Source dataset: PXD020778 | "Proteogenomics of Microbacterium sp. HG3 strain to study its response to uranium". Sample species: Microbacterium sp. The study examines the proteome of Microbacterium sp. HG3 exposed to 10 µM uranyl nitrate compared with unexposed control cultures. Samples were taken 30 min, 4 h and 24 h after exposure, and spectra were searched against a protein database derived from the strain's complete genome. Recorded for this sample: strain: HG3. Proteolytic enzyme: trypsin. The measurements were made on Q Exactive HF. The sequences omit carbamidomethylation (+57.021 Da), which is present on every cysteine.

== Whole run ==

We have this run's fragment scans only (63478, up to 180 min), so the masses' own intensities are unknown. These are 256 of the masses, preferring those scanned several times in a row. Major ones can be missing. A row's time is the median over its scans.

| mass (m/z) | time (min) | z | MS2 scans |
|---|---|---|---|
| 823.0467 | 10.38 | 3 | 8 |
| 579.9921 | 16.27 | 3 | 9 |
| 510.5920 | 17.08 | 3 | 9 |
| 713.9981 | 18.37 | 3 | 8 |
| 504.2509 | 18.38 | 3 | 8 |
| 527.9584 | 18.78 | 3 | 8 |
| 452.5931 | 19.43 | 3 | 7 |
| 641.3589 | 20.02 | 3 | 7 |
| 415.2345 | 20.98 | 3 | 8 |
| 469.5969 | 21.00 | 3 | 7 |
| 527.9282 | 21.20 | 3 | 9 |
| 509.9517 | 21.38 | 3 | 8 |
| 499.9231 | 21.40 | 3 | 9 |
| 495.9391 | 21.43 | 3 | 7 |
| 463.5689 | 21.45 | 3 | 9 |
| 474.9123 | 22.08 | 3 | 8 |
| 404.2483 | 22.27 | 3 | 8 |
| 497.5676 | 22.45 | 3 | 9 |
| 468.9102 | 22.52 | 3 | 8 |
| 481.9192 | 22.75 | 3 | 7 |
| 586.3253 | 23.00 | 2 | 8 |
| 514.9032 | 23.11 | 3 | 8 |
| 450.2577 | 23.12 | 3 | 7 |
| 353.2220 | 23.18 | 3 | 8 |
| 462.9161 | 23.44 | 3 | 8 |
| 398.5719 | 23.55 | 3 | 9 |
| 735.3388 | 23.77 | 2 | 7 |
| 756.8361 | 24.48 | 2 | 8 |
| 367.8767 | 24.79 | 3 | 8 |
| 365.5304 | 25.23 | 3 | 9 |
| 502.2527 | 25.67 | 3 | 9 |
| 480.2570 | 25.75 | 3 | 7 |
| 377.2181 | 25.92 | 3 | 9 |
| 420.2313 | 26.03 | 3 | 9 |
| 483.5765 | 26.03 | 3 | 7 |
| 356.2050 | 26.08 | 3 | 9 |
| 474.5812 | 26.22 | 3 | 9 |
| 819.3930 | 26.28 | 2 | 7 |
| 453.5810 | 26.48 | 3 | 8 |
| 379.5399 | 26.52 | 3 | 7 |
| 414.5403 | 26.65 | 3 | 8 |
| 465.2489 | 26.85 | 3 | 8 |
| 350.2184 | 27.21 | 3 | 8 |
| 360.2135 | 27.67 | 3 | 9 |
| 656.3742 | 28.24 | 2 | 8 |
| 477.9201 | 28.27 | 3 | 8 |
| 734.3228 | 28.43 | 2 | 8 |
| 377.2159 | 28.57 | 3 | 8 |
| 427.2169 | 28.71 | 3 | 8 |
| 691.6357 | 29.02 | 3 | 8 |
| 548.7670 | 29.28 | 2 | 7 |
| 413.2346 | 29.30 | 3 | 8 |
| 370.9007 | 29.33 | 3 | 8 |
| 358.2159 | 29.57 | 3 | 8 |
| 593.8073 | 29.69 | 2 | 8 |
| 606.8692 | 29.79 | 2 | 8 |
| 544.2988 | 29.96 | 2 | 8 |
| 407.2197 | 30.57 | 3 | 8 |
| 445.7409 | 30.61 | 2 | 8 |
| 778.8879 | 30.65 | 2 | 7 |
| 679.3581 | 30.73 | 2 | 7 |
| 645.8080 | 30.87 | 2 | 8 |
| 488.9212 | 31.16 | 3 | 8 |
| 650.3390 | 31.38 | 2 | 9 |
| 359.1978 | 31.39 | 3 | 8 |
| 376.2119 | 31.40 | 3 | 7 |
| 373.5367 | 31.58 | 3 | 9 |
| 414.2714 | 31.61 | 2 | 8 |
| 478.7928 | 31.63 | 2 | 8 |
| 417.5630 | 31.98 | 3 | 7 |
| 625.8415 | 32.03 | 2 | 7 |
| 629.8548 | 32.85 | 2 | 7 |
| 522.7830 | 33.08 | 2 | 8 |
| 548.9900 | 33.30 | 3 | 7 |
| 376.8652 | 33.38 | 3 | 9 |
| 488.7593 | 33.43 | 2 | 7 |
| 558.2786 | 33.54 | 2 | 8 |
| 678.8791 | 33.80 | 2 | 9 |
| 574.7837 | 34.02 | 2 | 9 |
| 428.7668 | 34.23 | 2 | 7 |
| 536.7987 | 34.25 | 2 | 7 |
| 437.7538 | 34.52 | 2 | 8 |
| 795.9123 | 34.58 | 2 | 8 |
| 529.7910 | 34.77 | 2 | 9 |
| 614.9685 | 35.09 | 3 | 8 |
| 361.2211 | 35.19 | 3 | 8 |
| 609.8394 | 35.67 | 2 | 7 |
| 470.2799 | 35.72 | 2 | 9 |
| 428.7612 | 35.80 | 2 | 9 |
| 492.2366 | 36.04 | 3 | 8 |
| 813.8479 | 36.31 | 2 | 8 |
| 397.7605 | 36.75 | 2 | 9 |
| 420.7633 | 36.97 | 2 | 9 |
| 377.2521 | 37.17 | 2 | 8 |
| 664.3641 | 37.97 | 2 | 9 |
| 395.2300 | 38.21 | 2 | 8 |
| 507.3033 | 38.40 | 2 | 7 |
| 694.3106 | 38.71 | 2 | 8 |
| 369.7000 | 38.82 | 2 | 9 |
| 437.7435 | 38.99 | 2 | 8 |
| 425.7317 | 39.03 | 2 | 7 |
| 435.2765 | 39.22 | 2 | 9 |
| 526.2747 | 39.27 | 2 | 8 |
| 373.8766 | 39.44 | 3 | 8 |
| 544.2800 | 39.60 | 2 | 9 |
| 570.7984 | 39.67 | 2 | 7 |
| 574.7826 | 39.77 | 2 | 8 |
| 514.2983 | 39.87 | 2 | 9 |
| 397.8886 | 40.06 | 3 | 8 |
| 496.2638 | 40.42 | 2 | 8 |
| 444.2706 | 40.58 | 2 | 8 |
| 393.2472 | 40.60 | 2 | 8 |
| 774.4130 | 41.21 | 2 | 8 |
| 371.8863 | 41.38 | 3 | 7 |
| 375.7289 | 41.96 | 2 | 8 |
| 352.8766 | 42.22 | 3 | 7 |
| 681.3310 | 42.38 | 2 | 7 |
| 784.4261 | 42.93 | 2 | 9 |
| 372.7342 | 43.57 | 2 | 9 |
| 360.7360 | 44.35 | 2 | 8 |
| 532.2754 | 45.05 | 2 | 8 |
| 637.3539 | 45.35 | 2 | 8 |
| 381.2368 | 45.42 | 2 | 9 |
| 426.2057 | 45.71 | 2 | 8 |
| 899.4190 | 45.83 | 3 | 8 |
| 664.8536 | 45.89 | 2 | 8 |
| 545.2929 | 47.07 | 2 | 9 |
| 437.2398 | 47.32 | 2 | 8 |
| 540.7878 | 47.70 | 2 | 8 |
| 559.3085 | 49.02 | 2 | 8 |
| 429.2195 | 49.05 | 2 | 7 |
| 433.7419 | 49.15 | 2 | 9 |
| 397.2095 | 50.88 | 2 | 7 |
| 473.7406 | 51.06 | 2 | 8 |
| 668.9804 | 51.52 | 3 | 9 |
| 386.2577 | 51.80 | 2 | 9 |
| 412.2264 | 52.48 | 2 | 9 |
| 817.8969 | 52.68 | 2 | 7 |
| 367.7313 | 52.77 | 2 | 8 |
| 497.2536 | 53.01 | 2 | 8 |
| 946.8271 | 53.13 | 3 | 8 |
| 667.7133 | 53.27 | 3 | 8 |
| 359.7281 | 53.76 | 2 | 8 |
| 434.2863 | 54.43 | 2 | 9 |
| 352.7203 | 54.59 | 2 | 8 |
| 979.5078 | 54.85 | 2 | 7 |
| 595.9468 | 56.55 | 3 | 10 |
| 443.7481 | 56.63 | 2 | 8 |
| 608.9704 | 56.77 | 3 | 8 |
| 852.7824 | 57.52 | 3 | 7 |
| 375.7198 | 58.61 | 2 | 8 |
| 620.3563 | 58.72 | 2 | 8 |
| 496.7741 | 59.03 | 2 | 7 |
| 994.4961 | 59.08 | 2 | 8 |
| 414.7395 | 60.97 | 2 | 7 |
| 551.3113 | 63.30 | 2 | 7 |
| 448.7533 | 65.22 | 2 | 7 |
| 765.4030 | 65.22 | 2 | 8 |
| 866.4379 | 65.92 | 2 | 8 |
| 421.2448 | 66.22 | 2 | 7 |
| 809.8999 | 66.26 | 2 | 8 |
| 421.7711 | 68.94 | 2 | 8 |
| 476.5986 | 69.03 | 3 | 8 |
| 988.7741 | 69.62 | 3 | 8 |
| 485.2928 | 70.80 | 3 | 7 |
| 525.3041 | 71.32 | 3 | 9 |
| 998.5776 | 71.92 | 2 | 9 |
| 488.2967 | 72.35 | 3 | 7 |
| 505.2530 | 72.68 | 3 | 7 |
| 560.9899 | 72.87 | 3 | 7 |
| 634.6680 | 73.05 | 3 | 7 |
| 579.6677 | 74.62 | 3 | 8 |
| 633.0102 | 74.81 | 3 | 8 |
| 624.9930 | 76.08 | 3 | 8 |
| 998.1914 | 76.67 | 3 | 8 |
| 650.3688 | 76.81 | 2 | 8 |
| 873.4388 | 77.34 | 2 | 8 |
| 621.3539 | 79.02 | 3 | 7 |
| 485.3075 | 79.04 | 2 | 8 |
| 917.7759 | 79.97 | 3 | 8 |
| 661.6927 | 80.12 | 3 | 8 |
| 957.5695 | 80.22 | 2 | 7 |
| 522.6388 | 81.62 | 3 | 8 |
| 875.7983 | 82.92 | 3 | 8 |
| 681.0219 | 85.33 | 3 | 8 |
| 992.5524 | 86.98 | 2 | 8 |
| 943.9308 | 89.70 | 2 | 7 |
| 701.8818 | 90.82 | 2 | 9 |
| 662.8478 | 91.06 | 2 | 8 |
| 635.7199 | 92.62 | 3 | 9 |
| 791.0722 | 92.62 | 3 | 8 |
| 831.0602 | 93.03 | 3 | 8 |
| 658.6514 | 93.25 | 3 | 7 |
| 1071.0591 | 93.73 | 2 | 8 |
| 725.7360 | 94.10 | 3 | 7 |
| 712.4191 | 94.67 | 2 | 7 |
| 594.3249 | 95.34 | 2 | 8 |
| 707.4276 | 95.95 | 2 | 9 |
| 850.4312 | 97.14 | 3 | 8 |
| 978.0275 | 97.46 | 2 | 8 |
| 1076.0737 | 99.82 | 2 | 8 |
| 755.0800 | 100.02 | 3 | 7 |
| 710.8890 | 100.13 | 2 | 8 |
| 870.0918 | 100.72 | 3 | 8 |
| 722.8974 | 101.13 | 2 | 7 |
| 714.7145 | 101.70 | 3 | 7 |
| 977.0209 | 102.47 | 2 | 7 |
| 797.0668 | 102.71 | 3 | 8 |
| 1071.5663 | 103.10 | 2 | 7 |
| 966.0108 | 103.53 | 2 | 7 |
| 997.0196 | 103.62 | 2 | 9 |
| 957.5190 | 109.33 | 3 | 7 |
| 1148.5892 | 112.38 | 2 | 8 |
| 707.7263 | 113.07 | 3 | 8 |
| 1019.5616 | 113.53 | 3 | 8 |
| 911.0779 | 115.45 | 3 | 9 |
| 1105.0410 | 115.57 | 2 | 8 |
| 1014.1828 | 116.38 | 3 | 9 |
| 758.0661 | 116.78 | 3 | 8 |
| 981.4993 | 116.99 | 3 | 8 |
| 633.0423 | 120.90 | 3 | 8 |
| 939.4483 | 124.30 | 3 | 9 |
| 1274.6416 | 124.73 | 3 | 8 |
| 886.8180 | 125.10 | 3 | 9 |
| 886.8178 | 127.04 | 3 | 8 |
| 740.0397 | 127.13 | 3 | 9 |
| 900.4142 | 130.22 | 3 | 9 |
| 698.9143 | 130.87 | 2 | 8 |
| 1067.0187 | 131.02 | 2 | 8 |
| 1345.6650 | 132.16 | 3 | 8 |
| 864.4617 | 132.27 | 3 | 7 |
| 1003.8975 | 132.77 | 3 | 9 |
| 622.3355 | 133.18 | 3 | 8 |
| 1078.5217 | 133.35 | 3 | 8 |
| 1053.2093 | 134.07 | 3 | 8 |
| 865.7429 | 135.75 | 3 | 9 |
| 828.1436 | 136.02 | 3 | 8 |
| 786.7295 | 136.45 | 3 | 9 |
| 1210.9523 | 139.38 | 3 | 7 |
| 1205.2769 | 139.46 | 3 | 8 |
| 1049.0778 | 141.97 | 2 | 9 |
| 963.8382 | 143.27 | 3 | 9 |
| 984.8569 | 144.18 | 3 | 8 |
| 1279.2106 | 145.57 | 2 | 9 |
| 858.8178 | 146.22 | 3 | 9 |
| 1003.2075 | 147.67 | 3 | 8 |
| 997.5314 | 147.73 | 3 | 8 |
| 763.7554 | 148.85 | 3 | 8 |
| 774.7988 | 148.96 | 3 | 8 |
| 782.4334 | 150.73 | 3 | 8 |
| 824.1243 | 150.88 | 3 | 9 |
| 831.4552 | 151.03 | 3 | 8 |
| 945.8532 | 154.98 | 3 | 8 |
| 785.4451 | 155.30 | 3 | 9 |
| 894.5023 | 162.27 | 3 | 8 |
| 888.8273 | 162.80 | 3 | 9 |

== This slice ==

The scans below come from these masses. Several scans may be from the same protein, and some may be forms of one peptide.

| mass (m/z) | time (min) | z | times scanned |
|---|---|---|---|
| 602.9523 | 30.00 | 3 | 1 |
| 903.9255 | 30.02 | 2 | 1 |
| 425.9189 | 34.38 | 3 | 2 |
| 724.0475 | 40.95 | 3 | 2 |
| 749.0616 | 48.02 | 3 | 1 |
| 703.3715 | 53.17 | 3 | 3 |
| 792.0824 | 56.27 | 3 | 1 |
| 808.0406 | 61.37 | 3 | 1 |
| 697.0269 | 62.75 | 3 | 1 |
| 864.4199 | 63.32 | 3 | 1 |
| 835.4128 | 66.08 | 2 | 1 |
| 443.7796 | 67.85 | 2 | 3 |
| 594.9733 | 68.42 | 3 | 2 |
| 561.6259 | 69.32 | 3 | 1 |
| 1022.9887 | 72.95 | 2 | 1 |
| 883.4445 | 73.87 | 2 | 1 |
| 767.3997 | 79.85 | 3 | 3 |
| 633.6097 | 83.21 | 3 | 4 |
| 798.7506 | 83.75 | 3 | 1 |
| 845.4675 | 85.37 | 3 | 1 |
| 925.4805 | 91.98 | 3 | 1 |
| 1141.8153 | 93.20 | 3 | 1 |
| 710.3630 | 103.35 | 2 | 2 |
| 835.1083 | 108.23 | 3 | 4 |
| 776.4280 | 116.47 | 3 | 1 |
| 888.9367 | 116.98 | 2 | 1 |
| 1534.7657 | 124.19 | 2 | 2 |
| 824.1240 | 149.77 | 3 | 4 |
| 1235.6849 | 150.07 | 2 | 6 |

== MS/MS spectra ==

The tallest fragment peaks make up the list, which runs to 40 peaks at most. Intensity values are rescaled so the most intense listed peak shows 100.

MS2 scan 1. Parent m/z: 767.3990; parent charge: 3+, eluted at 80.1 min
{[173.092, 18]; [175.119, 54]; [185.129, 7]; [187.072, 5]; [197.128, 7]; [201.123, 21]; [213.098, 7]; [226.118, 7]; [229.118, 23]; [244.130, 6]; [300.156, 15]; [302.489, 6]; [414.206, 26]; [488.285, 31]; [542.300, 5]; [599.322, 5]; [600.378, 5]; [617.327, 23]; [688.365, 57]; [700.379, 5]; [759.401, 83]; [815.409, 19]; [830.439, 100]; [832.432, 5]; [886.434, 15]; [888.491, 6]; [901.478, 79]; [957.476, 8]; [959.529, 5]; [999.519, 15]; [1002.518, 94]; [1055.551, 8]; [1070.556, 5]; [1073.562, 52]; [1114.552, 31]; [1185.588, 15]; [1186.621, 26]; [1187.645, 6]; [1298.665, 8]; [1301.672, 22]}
Best hit: ARADKGTDAIDLATAAAAEAIER
Assignment confidence: 0.99
Labelled peaks: 173.092 [int(AT)] | 175.119 [y1] | 185.129 [int(AI)] | 187.072 [int(AD)] | 201.123 [int(ID-CO)] | 229.118 [int(ID)] | 244.130 [int(DK)] | 300.156 [y5-H2O^2] | 414.206 [b4] | 488.285 [y4] | 542.300 [b5] | 599.322 [b6] | 617.327 [y5] | 688.365 [y6] | 700.379 [b7] | 759.401 [y7] | 815.409 [b8] | 830.439 [y8] | 886.434 [b9] | 901.478 [y9] | 999.519 [b10] | 1002.518 [y10] | 1055.551 [y11-H2O] | 1073.562 [y11] | 1114.552 [b11] | 1186.621 [y12] | 1298.665 [b13] | 1301.672 [y13]

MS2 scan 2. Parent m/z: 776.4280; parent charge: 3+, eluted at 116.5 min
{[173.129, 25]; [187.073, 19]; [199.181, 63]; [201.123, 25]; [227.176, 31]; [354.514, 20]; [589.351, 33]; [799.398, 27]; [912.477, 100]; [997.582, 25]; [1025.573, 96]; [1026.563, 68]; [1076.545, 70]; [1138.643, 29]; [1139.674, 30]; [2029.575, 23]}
Best hit: VREELDGLILLSDDAVTVLEK
Assignment confidence: 0.90
Labelled peaks: 173.129 [int(LS-CO)] | 187.073 [int(DA)] | 199.181 [int(LI-CO)] | 201.123 [int(LS)] | 227.176 [int(LI)] | 589.351 [y5] | 799.398 [b7] | 912.477 [b8] | 1025.573 [b9] | 1026.563 [b19^2] | 1076.545 [y10] | 1138.643 [b10]

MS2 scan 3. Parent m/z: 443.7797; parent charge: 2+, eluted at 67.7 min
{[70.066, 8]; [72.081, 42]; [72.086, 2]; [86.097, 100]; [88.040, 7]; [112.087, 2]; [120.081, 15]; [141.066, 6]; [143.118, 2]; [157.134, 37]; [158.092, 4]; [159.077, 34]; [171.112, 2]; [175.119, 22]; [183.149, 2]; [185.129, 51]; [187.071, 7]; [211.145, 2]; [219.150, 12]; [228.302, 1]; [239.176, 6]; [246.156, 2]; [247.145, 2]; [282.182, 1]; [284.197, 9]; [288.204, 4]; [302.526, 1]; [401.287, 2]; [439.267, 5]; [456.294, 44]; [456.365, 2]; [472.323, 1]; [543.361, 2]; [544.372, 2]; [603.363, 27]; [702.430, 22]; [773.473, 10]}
Best hit: LAVFPLAR
Assignment confidence: 0.99
Labelled peaks: 70.066 [Imm-P] | 72.081 [Imm-V] | 86.097 [Imm-L/I] | 112.087 [Imm-R-NH3] | 120.081 [Imm-F] | 143.118 [int(AV-CO)] | 157.134 [a2] | 158.092 [y1-NH3] | 171.112 [int(AV)] | 175.119 [y1] | 183.149 [int(PL-CO)] | 185.129 [b2] | 211.145 [int(PL)] | 219.150 [int(VF-CO)] | 246.156 [y2] | 247.145 [int(VF)] | 282.182 [int(PLA)] | 284.197 [b3] | 439.267 [y4-NH3] | 456.294 [y4] | 603.363 [y5] | 702.430 [y6] | 773.473 [y7]

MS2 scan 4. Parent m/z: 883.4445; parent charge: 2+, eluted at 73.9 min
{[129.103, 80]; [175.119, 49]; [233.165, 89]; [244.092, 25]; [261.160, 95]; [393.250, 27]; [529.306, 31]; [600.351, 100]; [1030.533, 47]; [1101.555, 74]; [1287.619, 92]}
Best hit: LFFAGEATDVDAPGTVR
Assignment confidence: 0.90
Labelled peaks: 175.119 [y1] | 233.165 [a2] | 261.160 [b2] | 529.306 [y5] | 600.351 [y6] | 1101.555 [y11] | 1287.619 [y13]

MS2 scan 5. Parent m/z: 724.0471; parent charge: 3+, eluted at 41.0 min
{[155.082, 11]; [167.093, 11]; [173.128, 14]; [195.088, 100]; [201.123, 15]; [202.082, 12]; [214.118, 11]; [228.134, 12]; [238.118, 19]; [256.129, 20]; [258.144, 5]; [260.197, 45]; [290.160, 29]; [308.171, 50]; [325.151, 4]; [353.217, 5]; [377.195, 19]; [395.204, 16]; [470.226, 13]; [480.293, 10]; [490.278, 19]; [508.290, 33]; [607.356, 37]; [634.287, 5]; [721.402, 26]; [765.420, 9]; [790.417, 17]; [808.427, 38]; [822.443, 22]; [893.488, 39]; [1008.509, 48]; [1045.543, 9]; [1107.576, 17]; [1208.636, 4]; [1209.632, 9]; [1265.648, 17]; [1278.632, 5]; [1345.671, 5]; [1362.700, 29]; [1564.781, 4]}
Best hit: HGISIVNSPGTVDAGYRGEIK
Assignment confidence: 0.99
Labelled peaks: 155.082 [int(PG)] | 167.093 [a2] | 173.128 [int(IS-CO)] | 195.088 [b2] | 201.123 [int(IS)] | 202.082 [int(NS)] | 214.118 [int(VN)] | 238.118 [int(PGT-H2O)] | 256.129 [int(PGT)] | 258.144 [int(GIS)] | 260.197 [y2] | 290.160 [b3-H2O] | 308.171 [b3] | 377.195 [b4-H2O] | 395.204 [b4] | 470.226 [int(PGTVD)] | 480.293 [a5] | 490.278 [b5-H2O] | 508.290 [b5] | 607.356 [b6] | 721.402 [b7] | 765.420 [y6] | 790.417 [b8-H2O] | 808.427 [b8] | 822.443 [y7] | 893.488 [y8] | 1008.509 [y9] | 1045.543 [b11-H2O] | 1107.576 [y10] | 1208.636 [y11] | 1265.648 [y12] | 1345.671 [y13-NH3] | 1362.700 [y13]

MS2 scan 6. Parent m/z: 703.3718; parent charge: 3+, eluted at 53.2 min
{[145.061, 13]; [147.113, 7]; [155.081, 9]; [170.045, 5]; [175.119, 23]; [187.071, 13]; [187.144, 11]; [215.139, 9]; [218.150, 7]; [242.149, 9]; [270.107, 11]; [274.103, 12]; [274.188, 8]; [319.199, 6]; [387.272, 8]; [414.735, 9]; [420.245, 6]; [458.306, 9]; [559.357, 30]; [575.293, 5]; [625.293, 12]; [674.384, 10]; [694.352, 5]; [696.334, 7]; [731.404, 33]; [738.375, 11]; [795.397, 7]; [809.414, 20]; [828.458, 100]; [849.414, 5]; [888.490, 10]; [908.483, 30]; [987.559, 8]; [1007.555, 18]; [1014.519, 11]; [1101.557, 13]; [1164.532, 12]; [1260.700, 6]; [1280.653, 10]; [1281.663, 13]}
Best hit: ITGTDHIAVVSGEPGDTALVR
Assignment confidence: 0.99
Labelled peaks: 145.061 [int(SG)] | 155.081 [int(PG)] | 175.119 [y1] | 187.071 [int(GE)] | 187.144 [a2] | 215.139 [b2] | 270.107 [int(PGD)] | 274.103 [int(GTD)] | 274.188 [y2] | 387.272 [y3] | 414.735 [y8^2] | 458.306 [y4] | 559.357 [y5] | 625.293 [b6] | 674.384 [y6] | 731.404 [y7] | 738.375 [b7] | 809.414 [b8] | 828.458 [y8] | 908.483 [b9] | 1007.555 [b10] | 1014.519 [y10] | 1101.557 [y11] | 1280.653 [b13] | 1281.663 [b13 iso1]

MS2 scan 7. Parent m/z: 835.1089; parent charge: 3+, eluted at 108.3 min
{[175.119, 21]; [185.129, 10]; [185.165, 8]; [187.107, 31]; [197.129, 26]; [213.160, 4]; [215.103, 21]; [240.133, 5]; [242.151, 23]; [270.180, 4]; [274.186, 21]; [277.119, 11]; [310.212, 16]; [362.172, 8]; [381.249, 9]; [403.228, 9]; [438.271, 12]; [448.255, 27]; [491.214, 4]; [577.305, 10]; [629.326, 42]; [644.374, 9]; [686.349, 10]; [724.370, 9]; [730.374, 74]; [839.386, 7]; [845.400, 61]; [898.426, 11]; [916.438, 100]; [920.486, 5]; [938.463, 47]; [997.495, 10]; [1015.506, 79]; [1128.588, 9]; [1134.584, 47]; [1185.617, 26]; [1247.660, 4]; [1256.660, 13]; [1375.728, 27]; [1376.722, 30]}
Best hit: DVFEKYGVPVLAGIVADTPEEVR
Assignment confidence: 0.99
Labelled peaks: 175.119 [y1] | 185.129 [int(LA)] | 185.165 [int(VL-CO)] | 187.107 [a2] | 197.129 [int(VP)] | 213.160 [int(VL)] | 215.103 [b2] | 242.151 [int(LAG)] | 270.180 [int(GIV)] | 274.186 [y2] | 277.119 [int(FE)] | 310.212 [int(PVL)] | 362.172 [b3] | 381.249 [int(PVLA)] | 403.228 [y3] | 438.271 [int(PVLAG)] | 448.255 [int(KYGV)] | 491.214 [b4] | 629.326 [y5] | 730.374 [y6] | 839.386 [b7] | 845.400 [y7] | 898.426 [y8-H2O] | 916.438 [y8] | 938.463 [b8] | 997.495 [y9-H2O] | 1015.506 [y9] | 1128.588 [y10] | 1134.584 [b10] | 1185.617 [y11] | 1247.660 [b11] | 1256.660 [y12] | 1375.728 [b13] | 1376.722 [b13 iso1]

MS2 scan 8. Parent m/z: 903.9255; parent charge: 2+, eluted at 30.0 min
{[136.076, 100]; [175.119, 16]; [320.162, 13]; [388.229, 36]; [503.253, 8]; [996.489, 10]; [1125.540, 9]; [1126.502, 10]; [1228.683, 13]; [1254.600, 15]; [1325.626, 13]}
Best hit: VGYYAQEHENLDVNR
Assignment confidence: 0.90
Labelled peaks: 136.076 [Imm-Y] | 175.119 [y1] | 320.162 [b3] | 388.229 [y3] | 503.253 [y4] | 996.489 [y8] | 1125.540 [y9]

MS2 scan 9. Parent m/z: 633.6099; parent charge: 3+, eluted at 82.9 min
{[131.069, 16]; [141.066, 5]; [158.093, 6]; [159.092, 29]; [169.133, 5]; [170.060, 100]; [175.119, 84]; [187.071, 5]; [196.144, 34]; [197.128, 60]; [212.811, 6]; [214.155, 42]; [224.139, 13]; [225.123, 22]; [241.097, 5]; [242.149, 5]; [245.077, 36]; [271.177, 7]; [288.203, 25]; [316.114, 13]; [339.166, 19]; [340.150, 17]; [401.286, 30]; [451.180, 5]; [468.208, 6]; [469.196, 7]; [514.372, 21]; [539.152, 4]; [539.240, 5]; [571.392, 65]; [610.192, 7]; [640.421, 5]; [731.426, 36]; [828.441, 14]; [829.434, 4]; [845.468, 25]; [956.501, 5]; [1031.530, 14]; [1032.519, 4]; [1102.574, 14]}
Best hit: no confident match

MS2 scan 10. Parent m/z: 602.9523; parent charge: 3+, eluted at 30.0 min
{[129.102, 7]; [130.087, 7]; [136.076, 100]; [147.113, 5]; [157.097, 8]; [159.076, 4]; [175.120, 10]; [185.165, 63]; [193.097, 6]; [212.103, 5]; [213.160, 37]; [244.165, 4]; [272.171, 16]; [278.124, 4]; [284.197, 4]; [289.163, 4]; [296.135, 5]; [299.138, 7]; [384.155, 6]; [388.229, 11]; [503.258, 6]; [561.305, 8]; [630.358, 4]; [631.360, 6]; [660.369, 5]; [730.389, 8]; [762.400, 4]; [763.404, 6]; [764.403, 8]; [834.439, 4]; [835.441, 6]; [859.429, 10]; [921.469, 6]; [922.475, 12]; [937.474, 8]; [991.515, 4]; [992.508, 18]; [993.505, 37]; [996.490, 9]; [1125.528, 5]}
Same neutral mass as scan 8, at another charge and at about the same time. Recurring here: scan 8's y1, y3, y4, y8 and y9.
Best hit: VGYYAQEHENLDVNR
Assignment confidence: 0.99
Labelled peaks: 129.102 [a2] | 136.076 [Imm-Y] | 157.097 [b2] | 175.120 [y1] | 289.163 [y2] | 384.155 [int(GYY)] | 388.229 [y3] | 503.258 [y4] | 730.389 [y6] | 859.429 [y7] | 996.490 [y8] | 1125.528 [y9]

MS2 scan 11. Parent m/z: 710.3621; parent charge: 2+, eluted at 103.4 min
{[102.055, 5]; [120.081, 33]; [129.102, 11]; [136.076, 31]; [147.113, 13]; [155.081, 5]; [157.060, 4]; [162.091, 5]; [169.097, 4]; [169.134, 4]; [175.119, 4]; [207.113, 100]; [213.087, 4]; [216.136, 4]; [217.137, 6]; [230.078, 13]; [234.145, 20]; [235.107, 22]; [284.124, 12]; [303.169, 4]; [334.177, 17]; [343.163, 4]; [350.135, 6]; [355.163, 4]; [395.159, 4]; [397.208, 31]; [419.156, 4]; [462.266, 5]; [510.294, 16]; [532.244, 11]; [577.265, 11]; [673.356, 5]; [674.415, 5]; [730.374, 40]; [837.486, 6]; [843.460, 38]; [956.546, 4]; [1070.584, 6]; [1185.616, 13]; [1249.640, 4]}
Best hit: SFDNLLGYLYSK
Assignment confidence: 0.99
Labelled peaks: 120.081 [Imm-F] | 129.102 [y1-H2O] | 136.076 [Imm-Y] | 147.113 [y1] | 207.113 [a2] | 216.136 [y2-H2O] | 230.078 [int(DN)] | 234.145 [y2] | 235.107 [b2] | 334.177 [int(LGY)] | 343.163 [int(DNL)] | 350.135 [b3] | 397.208 [y3] | 510.294 [y4] | 577.265 [b5] | 673.356 [y5] | 730.374 [y6] | 843.460 [y7] | 956.546 [y8] | 1070.584 [y9] | 1185.616 [y10]

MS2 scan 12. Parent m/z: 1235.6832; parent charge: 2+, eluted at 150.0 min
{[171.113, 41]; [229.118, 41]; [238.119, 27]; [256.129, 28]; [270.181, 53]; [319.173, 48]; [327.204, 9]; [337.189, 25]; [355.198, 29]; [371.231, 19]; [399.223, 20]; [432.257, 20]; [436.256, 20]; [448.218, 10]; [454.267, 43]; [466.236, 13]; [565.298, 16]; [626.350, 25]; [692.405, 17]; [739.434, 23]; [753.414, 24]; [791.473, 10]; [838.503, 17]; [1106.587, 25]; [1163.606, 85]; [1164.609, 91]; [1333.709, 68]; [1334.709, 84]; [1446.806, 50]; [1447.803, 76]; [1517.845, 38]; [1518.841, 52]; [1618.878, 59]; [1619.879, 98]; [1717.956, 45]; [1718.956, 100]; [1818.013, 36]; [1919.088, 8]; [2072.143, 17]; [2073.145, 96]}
Best hit: GIVEPGTVVTALVAGGEEVFLLGSR
Assignment confidence: 0.99
Labelled peaks: 171.113 [b2] | 238.119 [int(PGT-H2O)] | 256.129 [int(PGT)] | 270.181 [b3] | 319.173 [y3] | 355.198 [int(PGTV)] | 371.231 [a4] | 399.223 [b4] | 432.257 [y4] | 454.267 [int(PGTVV)] | 692.405 [y6] | 753.414 [b8] | 791.473 [y7] | 1106.587 [y10] | 1163.606 [y11] | 1164.609 [y11 iso1] | 1333.709 [y13] | 1334.709 [y13 iso1] | 1446.806 [y14] | 1447.803 [y14 iso1] | 1517.845 [y15] | 1518.841 [y15 iso1] | 1618.878 [y16] | 1619.879 [y16 iso1] | 1717.956 [y17] | 2072.143 [y21]

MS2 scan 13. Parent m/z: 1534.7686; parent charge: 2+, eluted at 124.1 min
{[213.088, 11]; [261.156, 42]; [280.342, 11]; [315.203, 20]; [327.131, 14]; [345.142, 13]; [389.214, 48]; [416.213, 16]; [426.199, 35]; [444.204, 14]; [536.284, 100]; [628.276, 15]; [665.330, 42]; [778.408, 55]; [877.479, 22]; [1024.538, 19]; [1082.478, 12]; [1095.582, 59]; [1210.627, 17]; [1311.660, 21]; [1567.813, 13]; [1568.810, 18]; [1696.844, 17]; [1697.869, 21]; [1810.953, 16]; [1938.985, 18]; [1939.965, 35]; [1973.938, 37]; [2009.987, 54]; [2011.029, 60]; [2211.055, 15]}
Best hit: ETNVLDDATVAELEKQTDAFVLEFQGGK picked at isotope +1
Assignment confidence: 0.98
Labelled peaks: 213.088 [b2-H2O] | 261.156 [y3] | 327.131 [b3-H2O] | 345.142 [b3] | 389.214 [y4] | 416.213 [a4] | 426.199 [b4-H2O] | 444.204 [b4] | 536.284 [y5] | 665.330 [y6] | 778.408 [y7] | 877.479 [y8] | 1024.538 [y9] | 1095.582 [y10] | 1210.627 [y11] | 1311.660 [y12] | 1567.813 [y14] | 1568.810 [y14 iso1] | 1696.844 [y15] | 1938.985 [y17] | 2009.987 [y18]

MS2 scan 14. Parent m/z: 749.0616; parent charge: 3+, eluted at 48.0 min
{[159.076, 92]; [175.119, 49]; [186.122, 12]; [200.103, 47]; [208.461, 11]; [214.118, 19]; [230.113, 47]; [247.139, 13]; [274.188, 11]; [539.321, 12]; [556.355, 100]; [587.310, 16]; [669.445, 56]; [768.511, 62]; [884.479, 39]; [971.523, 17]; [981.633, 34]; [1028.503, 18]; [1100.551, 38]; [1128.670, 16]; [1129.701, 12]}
Best hit: SAAQQSSGSGQQFNVVLPVGKR
Assignment confidence: 0.90
Labelled peaks: 159.076 [b2] | 175.119 [y1] | 186.122 [int(GK)] | 200.103 [int(AQ)] | 214.118 [int(NV)] | 230.113 [b3] | 539.321 [y5-NH3] | 556.355 [y5] | 669.445 [y6] | 768.511 [y7] | 981.633 [y9] | 1128.670 [y10]

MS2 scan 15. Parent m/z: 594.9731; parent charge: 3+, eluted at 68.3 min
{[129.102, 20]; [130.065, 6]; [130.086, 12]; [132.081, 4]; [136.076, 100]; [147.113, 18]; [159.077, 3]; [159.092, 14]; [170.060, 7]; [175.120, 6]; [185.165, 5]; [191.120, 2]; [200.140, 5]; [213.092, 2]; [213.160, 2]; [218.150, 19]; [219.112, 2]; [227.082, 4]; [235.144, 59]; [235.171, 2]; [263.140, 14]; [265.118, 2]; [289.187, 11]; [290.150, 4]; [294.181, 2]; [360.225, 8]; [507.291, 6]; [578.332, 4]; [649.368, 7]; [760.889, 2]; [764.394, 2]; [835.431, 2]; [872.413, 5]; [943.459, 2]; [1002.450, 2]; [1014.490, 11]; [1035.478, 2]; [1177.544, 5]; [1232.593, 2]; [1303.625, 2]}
Best hit: VYETVREAADAAFAAAK
Assignment confidence: 0.99
Labelled peaks: 129.102 [y1-H2O] | 130.086 [y1-NH3] | 136.076 [Imm-Y] | 147.113 [y1] | 191.120 [int(AF-CO)] | 200.140 [y2-H2O] | 218.150 [y2] | 219.112 [int(AF)] | 235.144 [a2] | 263.140 [b2] | 289.187 [y3] | 290.150 [int(AAF)] | 360.225 [y4] | 507.291 [y5] | 578.332 [y6] | 649.368 [y7] | 760.889 [y15^2] | 764.394 [y8] | 835.431 [y9]

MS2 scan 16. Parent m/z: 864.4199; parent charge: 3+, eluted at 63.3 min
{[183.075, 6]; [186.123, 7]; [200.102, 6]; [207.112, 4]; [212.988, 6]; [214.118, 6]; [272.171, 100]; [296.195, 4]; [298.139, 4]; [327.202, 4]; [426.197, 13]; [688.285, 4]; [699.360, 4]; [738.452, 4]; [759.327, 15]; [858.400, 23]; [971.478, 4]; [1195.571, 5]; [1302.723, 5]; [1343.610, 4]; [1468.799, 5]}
Best hit: AQSM[Oxidation]AIEHPLTPAEQIVADADDPR
Assignment confidence: 0.90
Labelled peaks: 183.075 [b2-NH3] | 200.102 [b2] | 272.171 [y2] | 298.139 [int(PAE)] | 426.197 [int(PAEQ)] | 688.285 [y6] | 759.327 [y7] | 858.400 [y8] | 971.478 [y9] | 1195.571 [b11]

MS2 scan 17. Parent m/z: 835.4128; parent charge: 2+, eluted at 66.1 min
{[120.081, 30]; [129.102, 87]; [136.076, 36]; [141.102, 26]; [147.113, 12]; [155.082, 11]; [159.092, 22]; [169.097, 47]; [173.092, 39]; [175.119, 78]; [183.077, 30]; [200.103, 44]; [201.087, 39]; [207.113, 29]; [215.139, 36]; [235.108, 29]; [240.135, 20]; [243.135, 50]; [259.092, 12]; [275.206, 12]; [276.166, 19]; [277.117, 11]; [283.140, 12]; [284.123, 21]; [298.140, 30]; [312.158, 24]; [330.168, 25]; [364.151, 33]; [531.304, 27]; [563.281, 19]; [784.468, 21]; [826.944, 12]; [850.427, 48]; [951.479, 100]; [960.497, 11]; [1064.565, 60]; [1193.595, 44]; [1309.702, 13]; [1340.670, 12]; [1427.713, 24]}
Best hit: LESFEITSTVASETR
Assignment confidence: 0.90
Labelled peaks: 120.081 [Imm-F] | 175.119 [y1] | 207.113 [int(SF-CO)] | 215.139 [a2] | 235.108 [int(SF)] | 243.135 [b2] | 276.166 [y2] | 277.117 [int(FE)] | 312.158 [b3-H2O] | 330.168 [b3] | 364.151 [int(ESF)] | 563.281 [y5] | 850.427 [y8] | 951.479 [y9] | 1064.565 [y10] | 1193.595 [y11] | 1340.670 [y12] | 1427.713 [y13]

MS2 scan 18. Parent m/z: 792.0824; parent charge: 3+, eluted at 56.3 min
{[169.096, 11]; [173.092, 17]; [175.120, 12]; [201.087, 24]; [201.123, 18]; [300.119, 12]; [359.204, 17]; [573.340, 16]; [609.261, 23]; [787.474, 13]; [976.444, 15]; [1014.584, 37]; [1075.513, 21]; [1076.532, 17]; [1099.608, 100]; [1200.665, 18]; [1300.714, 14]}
Best hit: EVHDQPVNGVVTPSQTLTLSPR
Assignment confidence: 0.90
Labelled peaks: 175.120 [y1] | 201.123 [a2] | 359.204 [y3] | 573.340 [y5] | 609.261 [b5] | 787.474 [y7] | 976.444 [b9] | 1075.513 [b10] | 1099.608 [y10] | 1200.665 [y11]

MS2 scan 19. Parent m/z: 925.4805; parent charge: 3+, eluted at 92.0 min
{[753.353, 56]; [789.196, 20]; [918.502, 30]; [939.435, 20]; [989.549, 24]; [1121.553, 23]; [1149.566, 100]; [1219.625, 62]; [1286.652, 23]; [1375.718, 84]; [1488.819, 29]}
Best hit: [Gln->pyro-Glu]-QLAERGDWPLHLGVTEAGPAFQGTIK
Assignment confidence: 0.90
Labelled peaks: 753.353 [b7] | 918.502 [y9] | 939.435 [b8] | 989.549 [y10] | 1149.566 [b10] | 1219.625 [y12] | 1286.652 [b11] | 1375.718 [y14] | 1488.819 [y15]

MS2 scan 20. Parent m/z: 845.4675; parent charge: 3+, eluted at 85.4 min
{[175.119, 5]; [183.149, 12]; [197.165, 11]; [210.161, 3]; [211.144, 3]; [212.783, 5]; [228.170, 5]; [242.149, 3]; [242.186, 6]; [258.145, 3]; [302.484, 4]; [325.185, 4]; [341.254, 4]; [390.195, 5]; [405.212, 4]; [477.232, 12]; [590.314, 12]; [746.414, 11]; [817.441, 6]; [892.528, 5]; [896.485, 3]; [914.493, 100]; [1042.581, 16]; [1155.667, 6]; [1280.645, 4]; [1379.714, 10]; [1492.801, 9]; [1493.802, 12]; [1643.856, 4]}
Best hit: KVLGSFLFTGDDVLKPAGVLSGGEK
Assignment confidence: 0.99
Labelled peaks: 210.161 [b2-H2O] | 211.144 [b2-NH3] | 228.170 [b2] | 242.186 [int(LK)] | 258.145 [y2-H2O] | 325.185 [int(PAGV)] | 341.254 [b3] | 390.195 [y4] | 405.212 [int(LGSF)] | 477.232 [y5] | 590.314 [y6] | 746.414 [y8] | 817.441 [y9] | 892.528 [b8] | 896.485 [y10-H2O] | 914.493 [y10] | 1042.581 [y11] | 1155.667 [y12] | 1280.645 [b12] | 1379.714 [b13] | 1492.801 [b14] | 1493.802 [b14 iso1]

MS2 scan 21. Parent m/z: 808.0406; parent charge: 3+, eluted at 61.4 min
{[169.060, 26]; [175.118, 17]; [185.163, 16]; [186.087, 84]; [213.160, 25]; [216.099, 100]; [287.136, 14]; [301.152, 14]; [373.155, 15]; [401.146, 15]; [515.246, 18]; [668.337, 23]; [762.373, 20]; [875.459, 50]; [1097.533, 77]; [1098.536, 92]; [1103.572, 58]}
Best hit: TNADLFVDEM[Oxidation]TAPFNAPTHGEK picked at isotope +1
Assignment confidence: 0.60
Competing matches: another sequence or form [0.40]
Labelled peaks: 216.099 [b2] | 287.136 [b3] | 515.246 [b5] | 668.337 [y6] | 1097.533 [y10] | 1098.536 [y10 iso1]

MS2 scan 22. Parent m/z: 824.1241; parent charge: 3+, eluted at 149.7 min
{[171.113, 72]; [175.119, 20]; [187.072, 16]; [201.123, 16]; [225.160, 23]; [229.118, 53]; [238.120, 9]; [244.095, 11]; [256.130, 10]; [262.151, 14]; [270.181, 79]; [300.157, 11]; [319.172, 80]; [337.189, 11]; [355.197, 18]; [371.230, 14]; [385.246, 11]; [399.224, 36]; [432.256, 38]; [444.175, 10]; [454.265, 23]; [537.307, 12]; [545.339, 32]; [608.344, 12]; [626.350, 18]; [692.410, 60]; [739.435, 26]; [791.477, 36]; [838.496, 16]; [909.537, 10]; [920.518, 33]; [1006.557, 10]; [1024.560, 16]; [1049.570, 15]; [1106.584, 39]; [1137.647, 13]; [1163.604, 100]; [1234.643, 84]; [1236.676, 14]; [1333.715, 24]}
Same neutral mass as scan 12, at another charge and at about the same time. The peaks in common include that scan's b4, y3, y4, y6, y7, y10, y11 and y13.
Best hit: GIVEPGTVVTALVAGGEEVFLLGSR
Assignment confidence: 0.99
Labelled peaks: 171.113 [b2] | 175.119 [y1] | 187.072 [int(GE)] | 201.123 [int(TV)] | 229.118 [int(VE)] | 238.120 [int(PGT-H2O)] | 244.095 [int(GGE)] | 256.130 [int(PGT)] | 262.151 [y2] | 270.181 [b3] | 319.172 [y3] | 355.197 [int(PGTV)] | 371.230 [a4] | 385.246 [int(VTAL)] | 399.224 [b4] | 432.256 [y4] | 454.265 [int(PGTVV)] | 545.339 [y5] | 692.410 [y6] | 791.477 [y7] | 920.518 [y8] | 1006.557 [b11-H2O] | 1024.560 [b11] | 1049.570 [y9] | 1106.584 [y10] | 1137.647 [b12] | 1163.604 [y11] | 1234.643 [y12] | 1333.715 [y13]

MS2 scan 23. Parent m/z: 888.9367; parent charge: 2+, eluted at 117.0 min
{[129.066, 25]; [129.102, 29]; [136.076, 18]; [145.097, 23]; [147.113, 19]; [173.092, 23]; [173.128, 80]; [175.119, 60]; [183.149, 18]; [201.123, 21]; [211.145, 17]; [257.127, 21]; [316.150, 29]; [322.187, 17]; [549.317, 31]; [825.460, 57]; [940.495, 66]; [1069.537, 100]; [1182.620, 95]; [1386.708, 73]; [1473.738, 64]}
Best hit: ATMSGFLEDYIINFR
Assignment confidence: 0.99
Labelled peaks: 136.076 [Imm-Y] | 145.097 [a2] | 173.092 [b2] | 175.119 [y1] | 322.187 [y2] | 549.317 [y4] | 825.460 [y6] | 940.495 [y7] | 1069.537 [y8] | 1182.620 [y9] | 1386.708 [y11] | 1473.738 [y12]

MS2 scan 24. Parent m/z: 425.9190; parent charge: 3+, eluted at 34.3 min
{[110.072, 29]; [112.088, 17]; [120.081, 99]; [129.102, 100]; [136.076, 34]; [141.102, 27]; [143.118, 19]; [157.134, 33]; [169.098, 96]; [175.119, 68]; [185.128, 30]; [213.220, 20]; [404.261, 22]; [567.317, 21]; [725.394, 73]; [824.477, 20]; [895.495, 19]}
Best hit: VPAIAVSAYTKR
Assignment confidence: 0.99
Labelled peaks: 112.088 [Imm-R-NH3] | 136.076 [Imm-Y] | 175.119 [y1] | 404.261 [y3] | 567.317 [y4] | 725.394 [y6] | 824.477 [y7] | 895.495 [y8]

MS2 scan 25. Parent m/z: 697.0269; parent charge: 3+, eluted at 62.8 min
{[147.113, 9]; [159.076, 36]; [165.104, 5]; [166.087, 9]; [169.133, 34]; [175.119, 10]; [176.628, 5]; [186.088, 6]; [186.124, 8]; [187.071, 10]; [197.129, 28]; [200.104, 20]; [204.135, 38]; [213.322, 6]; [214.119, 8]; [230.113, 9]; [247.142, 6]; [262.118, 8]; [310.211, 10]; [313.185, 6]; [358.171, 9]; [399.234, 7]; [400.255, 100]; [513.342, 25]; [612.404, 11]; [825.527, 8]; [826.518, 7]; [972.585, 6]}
Relative to scan 14, the neutral mass is about 156.10 Da lighter. Recurring here: scan 14's b2 and b3. Moved by the same mass: scan 14's y5 to 400.255 (y4 here), y6 to 513.342 (y5 here), y7 to 612.404 (y6 here), y9 to 825.527 (y8 here), y10 to 972.585 (y9 here).
Best hit: SAAQQSSGSGQQFNVVLPVGK
Assignment confidence: 0.99
Labelled peaks: 147.113 [y1] | 159.076 [b2] | 169.133 [int(PV-CO)] | 186.088 [int(GQ)] | 186.124 [y2-H2O] | 197.129 [int(PV)] | 200.104 [int(AQ)] | 204.135 [y2] | 214.119 [int(NV)] | 230.113 [b3] | 262.118 [int(FN)] | 310.211 [int(VLP)] | 313.185 [int(NVV)] | 358.171 [b4] | 400.255 [y4] | 513.342 [y5] | 612.404 [y6] | 825.527 [y8] | 972.585 [y9]

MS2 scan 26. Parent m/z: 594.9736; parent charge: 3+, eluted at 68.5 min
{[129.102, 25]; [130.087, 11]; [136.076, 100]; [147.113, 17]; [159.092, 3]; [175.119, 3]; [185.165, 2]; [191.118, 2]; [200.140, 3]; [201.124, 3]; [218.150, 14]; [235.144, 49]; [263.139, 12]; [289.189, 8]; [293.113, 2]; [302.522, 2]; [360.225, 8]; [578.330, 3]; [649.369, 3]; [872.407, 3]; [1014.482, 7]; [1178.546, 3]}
The same precursor as scan 15 and at about the same time. Recurring here: that scan's b2, y1, y2, y3, y4, y6 and y7.
Best hit: VYETVREAADAAFAAAK
Assignment confidence: 0.90
Labelled peaks: 129.102 [y1-H2O] | 130.087 [y1-NH3] | 136.076 [Imm-Y] | 147.113 [y1] | 200.140 [y2-H2O] | 201.124 [y2-NH3] | 218.150 [y2] | 235.144 [a2] | 263.139 [b2] | 289.189 [y3] | 293.113 [int(YE)] | 360.225 [y4] | 578.330 [y6] | 649.369 [y7]

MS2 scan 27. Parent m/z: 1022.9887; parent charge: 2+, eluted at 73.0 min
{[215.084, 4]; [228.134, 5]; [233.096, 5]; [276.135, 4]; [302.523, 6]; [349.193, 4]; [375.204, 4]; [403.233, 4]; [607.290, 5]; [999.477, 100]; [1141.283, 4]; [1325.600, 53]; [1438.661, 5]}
Best hit: MTVQFLPNDPPGETDVER
Assignment confidence: 0.90
Labelled peaks: 215.084 [b2-H2O] | 228.134 [int(VQ)] | 233.096 [b2] | 276.135 [int(QF)] | 375.204 [int(VQF)] | 403.233 [y3] | 607.290 [b5] | 999.477 [y9] | 1325.600 [y12] | 1438.661 [y13]

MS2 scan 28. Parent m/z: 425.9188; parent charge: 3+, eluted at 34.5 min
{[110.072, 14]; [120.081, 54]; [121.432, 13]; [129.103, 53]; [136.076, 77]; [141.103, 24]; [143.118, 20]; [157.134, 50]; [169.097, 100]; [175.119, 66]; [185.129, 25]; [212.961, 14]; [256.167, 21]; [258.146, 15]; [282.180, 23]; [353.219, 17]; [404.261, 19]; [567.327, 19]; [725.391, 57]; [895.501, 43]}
The same precursor as scan 24 and at about the same time. The peaks in common include that scan's y1, y3, y4, y6 and y8.
Best hit: VPAIAVSAYTKR
Assignment confidence: 0.90
Labelled peaks: 136.076 [Imm-Y] | 175.119 [y1] | 256.167 [int(AIA)] | 258.146 [int(AVS)] | 282.180 [int(PAI)] | 353.219 [int(PAIA)] | 404.261 [y3] | 567.327 [y4] | 725.391 [y6] | 895.501 [y8]

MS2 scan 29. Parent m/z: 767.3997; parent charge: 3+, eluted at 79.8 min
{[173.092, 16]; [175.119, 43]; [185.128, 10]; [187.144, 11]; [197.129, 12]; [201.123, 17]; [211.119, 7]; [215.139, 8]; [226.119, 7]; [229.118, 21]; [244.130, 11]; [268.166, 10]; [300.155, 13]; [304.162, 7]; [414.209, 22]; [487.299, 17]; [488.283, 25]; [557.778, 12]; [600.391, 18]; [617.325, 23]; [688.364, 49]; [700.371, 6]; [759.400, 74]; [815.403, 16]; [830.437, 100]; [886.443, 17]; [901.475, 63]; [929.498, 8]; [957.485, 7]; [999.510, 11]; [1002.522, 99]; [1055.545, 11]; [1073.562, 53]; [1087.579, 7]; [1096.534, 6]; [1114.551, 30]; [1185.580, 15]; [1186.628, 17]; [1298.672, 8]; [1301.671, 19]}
Same precursor as scan 1 and at about the same time. Shared peaks include scan 1's y5, y6, y7, y8, y9, y10, y11 and y13.
Best hit: ARADKGTDAIDLATAAAAEAIER
Assignment confidence: 0.99
Labelled peaks: 173.092 [int(AT)] | 175.119 [y1] | 185.128 [int(AI)] | 201.123 [int(ID-CO)] | 211.119 [b2-NH3] | 229.118 [int(ID)] | 244.130 [int(DK)] | 300.155 [int(DAI)] | 304.162 [y2] | 414.209 [b4] | 488.283 [y4] | 557.778 [b11^2] | 617.325 [y5] | 688.364 [y6] | 700.371 [b7] | 759.400 [y7] | 815.403 [b8] | 830.437 [y8] | 886.443 [b9] | 901.475 [y9] | 1002.522 [y10] | 1055.545 [y11-H2O] | 1073.562 [y11] | 1096.534 [b11-H2O] | 1114.551 [b11] | 1298.672 [b13] | 1301.671 [y13]

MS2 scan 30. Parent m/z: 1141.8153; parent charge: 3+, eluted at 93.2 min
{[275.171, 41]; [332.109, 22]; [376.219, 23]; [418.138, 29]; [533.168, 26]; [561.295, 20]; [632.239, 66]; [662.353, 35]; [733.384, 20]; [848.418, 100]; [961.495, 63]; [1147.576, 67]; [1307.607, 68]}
Best hit: CEQDVDTTSDTYSEDLQQCWLDATNATGAK picked at isotope +1
Assignment confidence: 0.85
Competing matches: another sequence or form [0.15]
Labelled peaks: 275.171 [y3] | 332.109 [int(SED)] | 376.219 [y4] | 418.138 [b3] | 533.168 [b4] | 561.295 [y6] | 632.239 [b5] | 662.353 [y7] | 733.384 [y8] | 848.418 [y9] | 961.495 [y10] | 1147.576 [y11] | 1307.607 [y12]

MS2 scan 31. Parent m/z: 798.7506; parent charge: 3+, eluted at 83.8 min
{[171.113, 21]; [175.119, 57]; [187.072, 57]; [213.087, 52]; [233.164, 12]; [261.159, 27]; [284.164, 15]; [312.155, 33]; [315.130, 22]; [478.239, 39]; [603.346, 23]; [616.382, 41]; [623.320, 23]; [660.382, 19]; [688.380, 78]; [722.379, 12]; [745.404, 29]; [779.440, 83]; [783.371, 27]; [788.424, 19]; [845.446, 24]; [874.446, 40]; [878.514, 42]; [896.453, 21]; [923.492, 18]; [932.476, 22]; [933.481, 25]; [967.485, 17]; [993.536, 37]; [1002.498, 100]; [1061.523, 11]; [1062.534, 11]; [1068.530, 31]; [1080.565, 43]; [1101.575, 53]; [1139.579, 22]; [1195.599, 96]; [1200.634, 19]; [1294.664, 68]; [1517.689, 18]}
Best hit: none found
Seems to contain ions of: FLVQGTLYPDVVESGGGAGTANIK [z=3] - 261.159 [b2] | 603.346 [y6] | 788.424 [y9] | 845.446 [y10] | 932.476 [y11] | 1061.523 [y12]

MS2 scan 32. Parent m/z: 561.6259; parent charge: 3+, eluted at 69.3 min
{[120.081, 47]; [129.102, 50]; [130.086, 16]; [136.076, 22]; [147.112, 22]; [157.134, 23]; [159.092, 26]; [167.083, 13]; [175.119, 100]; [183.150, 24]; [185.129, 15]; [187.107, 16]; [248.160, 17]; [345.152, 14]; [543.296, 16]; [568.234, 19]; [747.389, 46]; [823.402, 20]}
Best hit: HVSDELAAIEEAGLTK
Assignment confidence: 0.90
Labelled peaks: 129.102 [y1-H2O] | 130.086 [y1-NH3] | 147.112 [y1] | 248.160 [y2] | 568.234 [b5] | 747.389 [y7]

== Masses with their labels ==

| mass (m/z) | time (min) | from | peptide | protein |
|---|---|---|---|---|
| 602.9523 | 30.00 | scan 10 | VGYYAQEHENLDVNR | ABC-F family ATP-binding cassette domain-containing protein (A0AAJ6AQM1) |
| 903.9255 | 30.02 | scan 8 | VGYYAQEHENLDVNR | ABC-F family ATP-binding cassette domain-containing protein (A0AAJ6AQM1) |
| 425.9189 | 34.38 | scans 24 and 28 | VPAIAVSAYTKR | phospholipase C (A0AAJ5VB80) |
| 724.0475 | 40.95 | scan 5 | HGISIVNSPGTVDAGYRGEIK | dut |
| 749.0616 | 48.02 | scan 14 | SAAQQSSGSGQQFNVVLPVGKR | PH domain-containing protein (A0AAD3X2H9) |
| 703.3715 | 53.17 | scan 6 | ITGTDHIAVVSGEPGDTALVR | - |
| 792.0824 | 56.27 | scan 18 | EVHDQPVNGVVTPSQTLTLSPR | 5-formyltetrahydrofolate cyclo-ligase (A0AAD3X3G5) |
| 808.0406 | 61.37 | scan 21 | TNADLFVDEM[Oxidation]TAPFNAPTHGEK picked at isotope +1 (uncertain) | phospholipase C (A0AAJ5VB80), if the peptide is right |
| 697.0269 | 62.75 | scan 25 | SAAQQSSGSGQQFNVVLPVGK | PH domain-containing protein (A0AAD3X2H9) |
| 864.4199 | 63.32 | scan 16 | AQSM[Oxidation]AIEHPLTPAEQIVADADDPR | - |
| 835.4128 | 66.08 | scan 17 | LESFEITSTVASETR | - |
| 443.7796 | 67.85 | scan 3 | LAVFPLAR | PH domain-containing protein (A0AAD3X2H9) |
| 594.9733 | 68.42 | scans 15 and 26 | VYETVREAADAAFAAAK | - |
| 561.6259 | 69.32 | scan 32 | HVSDELAAIEEAGLTK | - |
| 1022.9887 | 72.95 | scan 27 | MTVQFLPNDPPGETDVER | - |
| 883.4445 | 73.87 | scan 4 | LFFAGEATDVDAPGTVR | - |
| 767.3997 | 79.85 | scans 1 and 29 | ARADKGTDAIDLATAAAAEAIER | - |
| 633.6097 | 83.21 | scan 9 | unassigned | - |
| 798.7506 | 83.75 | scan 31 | unassigned | - |
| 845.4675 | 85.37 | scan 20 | KVLGSFLFTGDDVLKPAGVLSGGEK | ABC-F family ATP-binding cassette domain-containing protein (A0AAJ6AQM1) |
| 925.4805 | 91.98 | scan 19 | [Gln->pyro-Glu]-QLAERGDWPLHLGVTEAGPAFQGTIK | - |
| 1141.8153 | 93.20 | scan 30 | CEQDVDTTSDTYSEDLQQCWLDATNATGAK picked at isotope +1 | - |
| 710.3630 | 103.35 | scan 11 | SFDNLLGYLYSK | phospholipase C (A0AAJ5VB80) |
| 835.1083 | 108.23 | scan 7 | DVFEKYGVPVLAGIVADTPEEVR | sucC |
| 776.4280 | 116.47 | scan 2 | VREELDGLILLSDDAVTVLEK | Uncharacterized protein (A0AAJ5VBQ4) |
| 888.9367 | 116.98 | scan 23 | ATMSGFLEDYIINFR | phospholipase C (A0AAJ5VB80) |
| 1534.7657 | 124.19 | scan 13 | ETNVLDDATVAELEKQTDAFVLEFQGGK picked at isotope +1 | - |
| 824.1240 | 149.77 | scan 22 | GIVEPGTVVTALVAGGEEVFLLGSR | greA |
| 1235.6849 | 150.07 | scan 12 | GIVEPGTVVTALVAGGEEVFLLGSR | greA |

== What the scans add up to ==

- Scans 3, 14 and 25: 3 peptides of PH domain-containing protein (F6W70_12515, A0AAD3X2H9, Microbacterium maritypicum). These scans cover residues 384-405 and 479-486 of its 681 residues.
- Scans 8, 10 and 20: 2 peptides of ABC-F family ATP-binding cassette domain-containing protein (PWF71_07410, A0AAJ6AQM1, Microbacterium maritypicum). These scans cover residues 390-404 and 424-448 of its 532 residues.
- Scans 11, 23, 24 and 28: 3 peptides of phospholipase C (PWF71_17510, A0AAJ5VB80, Microbacterium maritypicum). These scans cover residues 83-94, 182-196 and 451-462 of its 588 residues. Scan 21 may belong here too.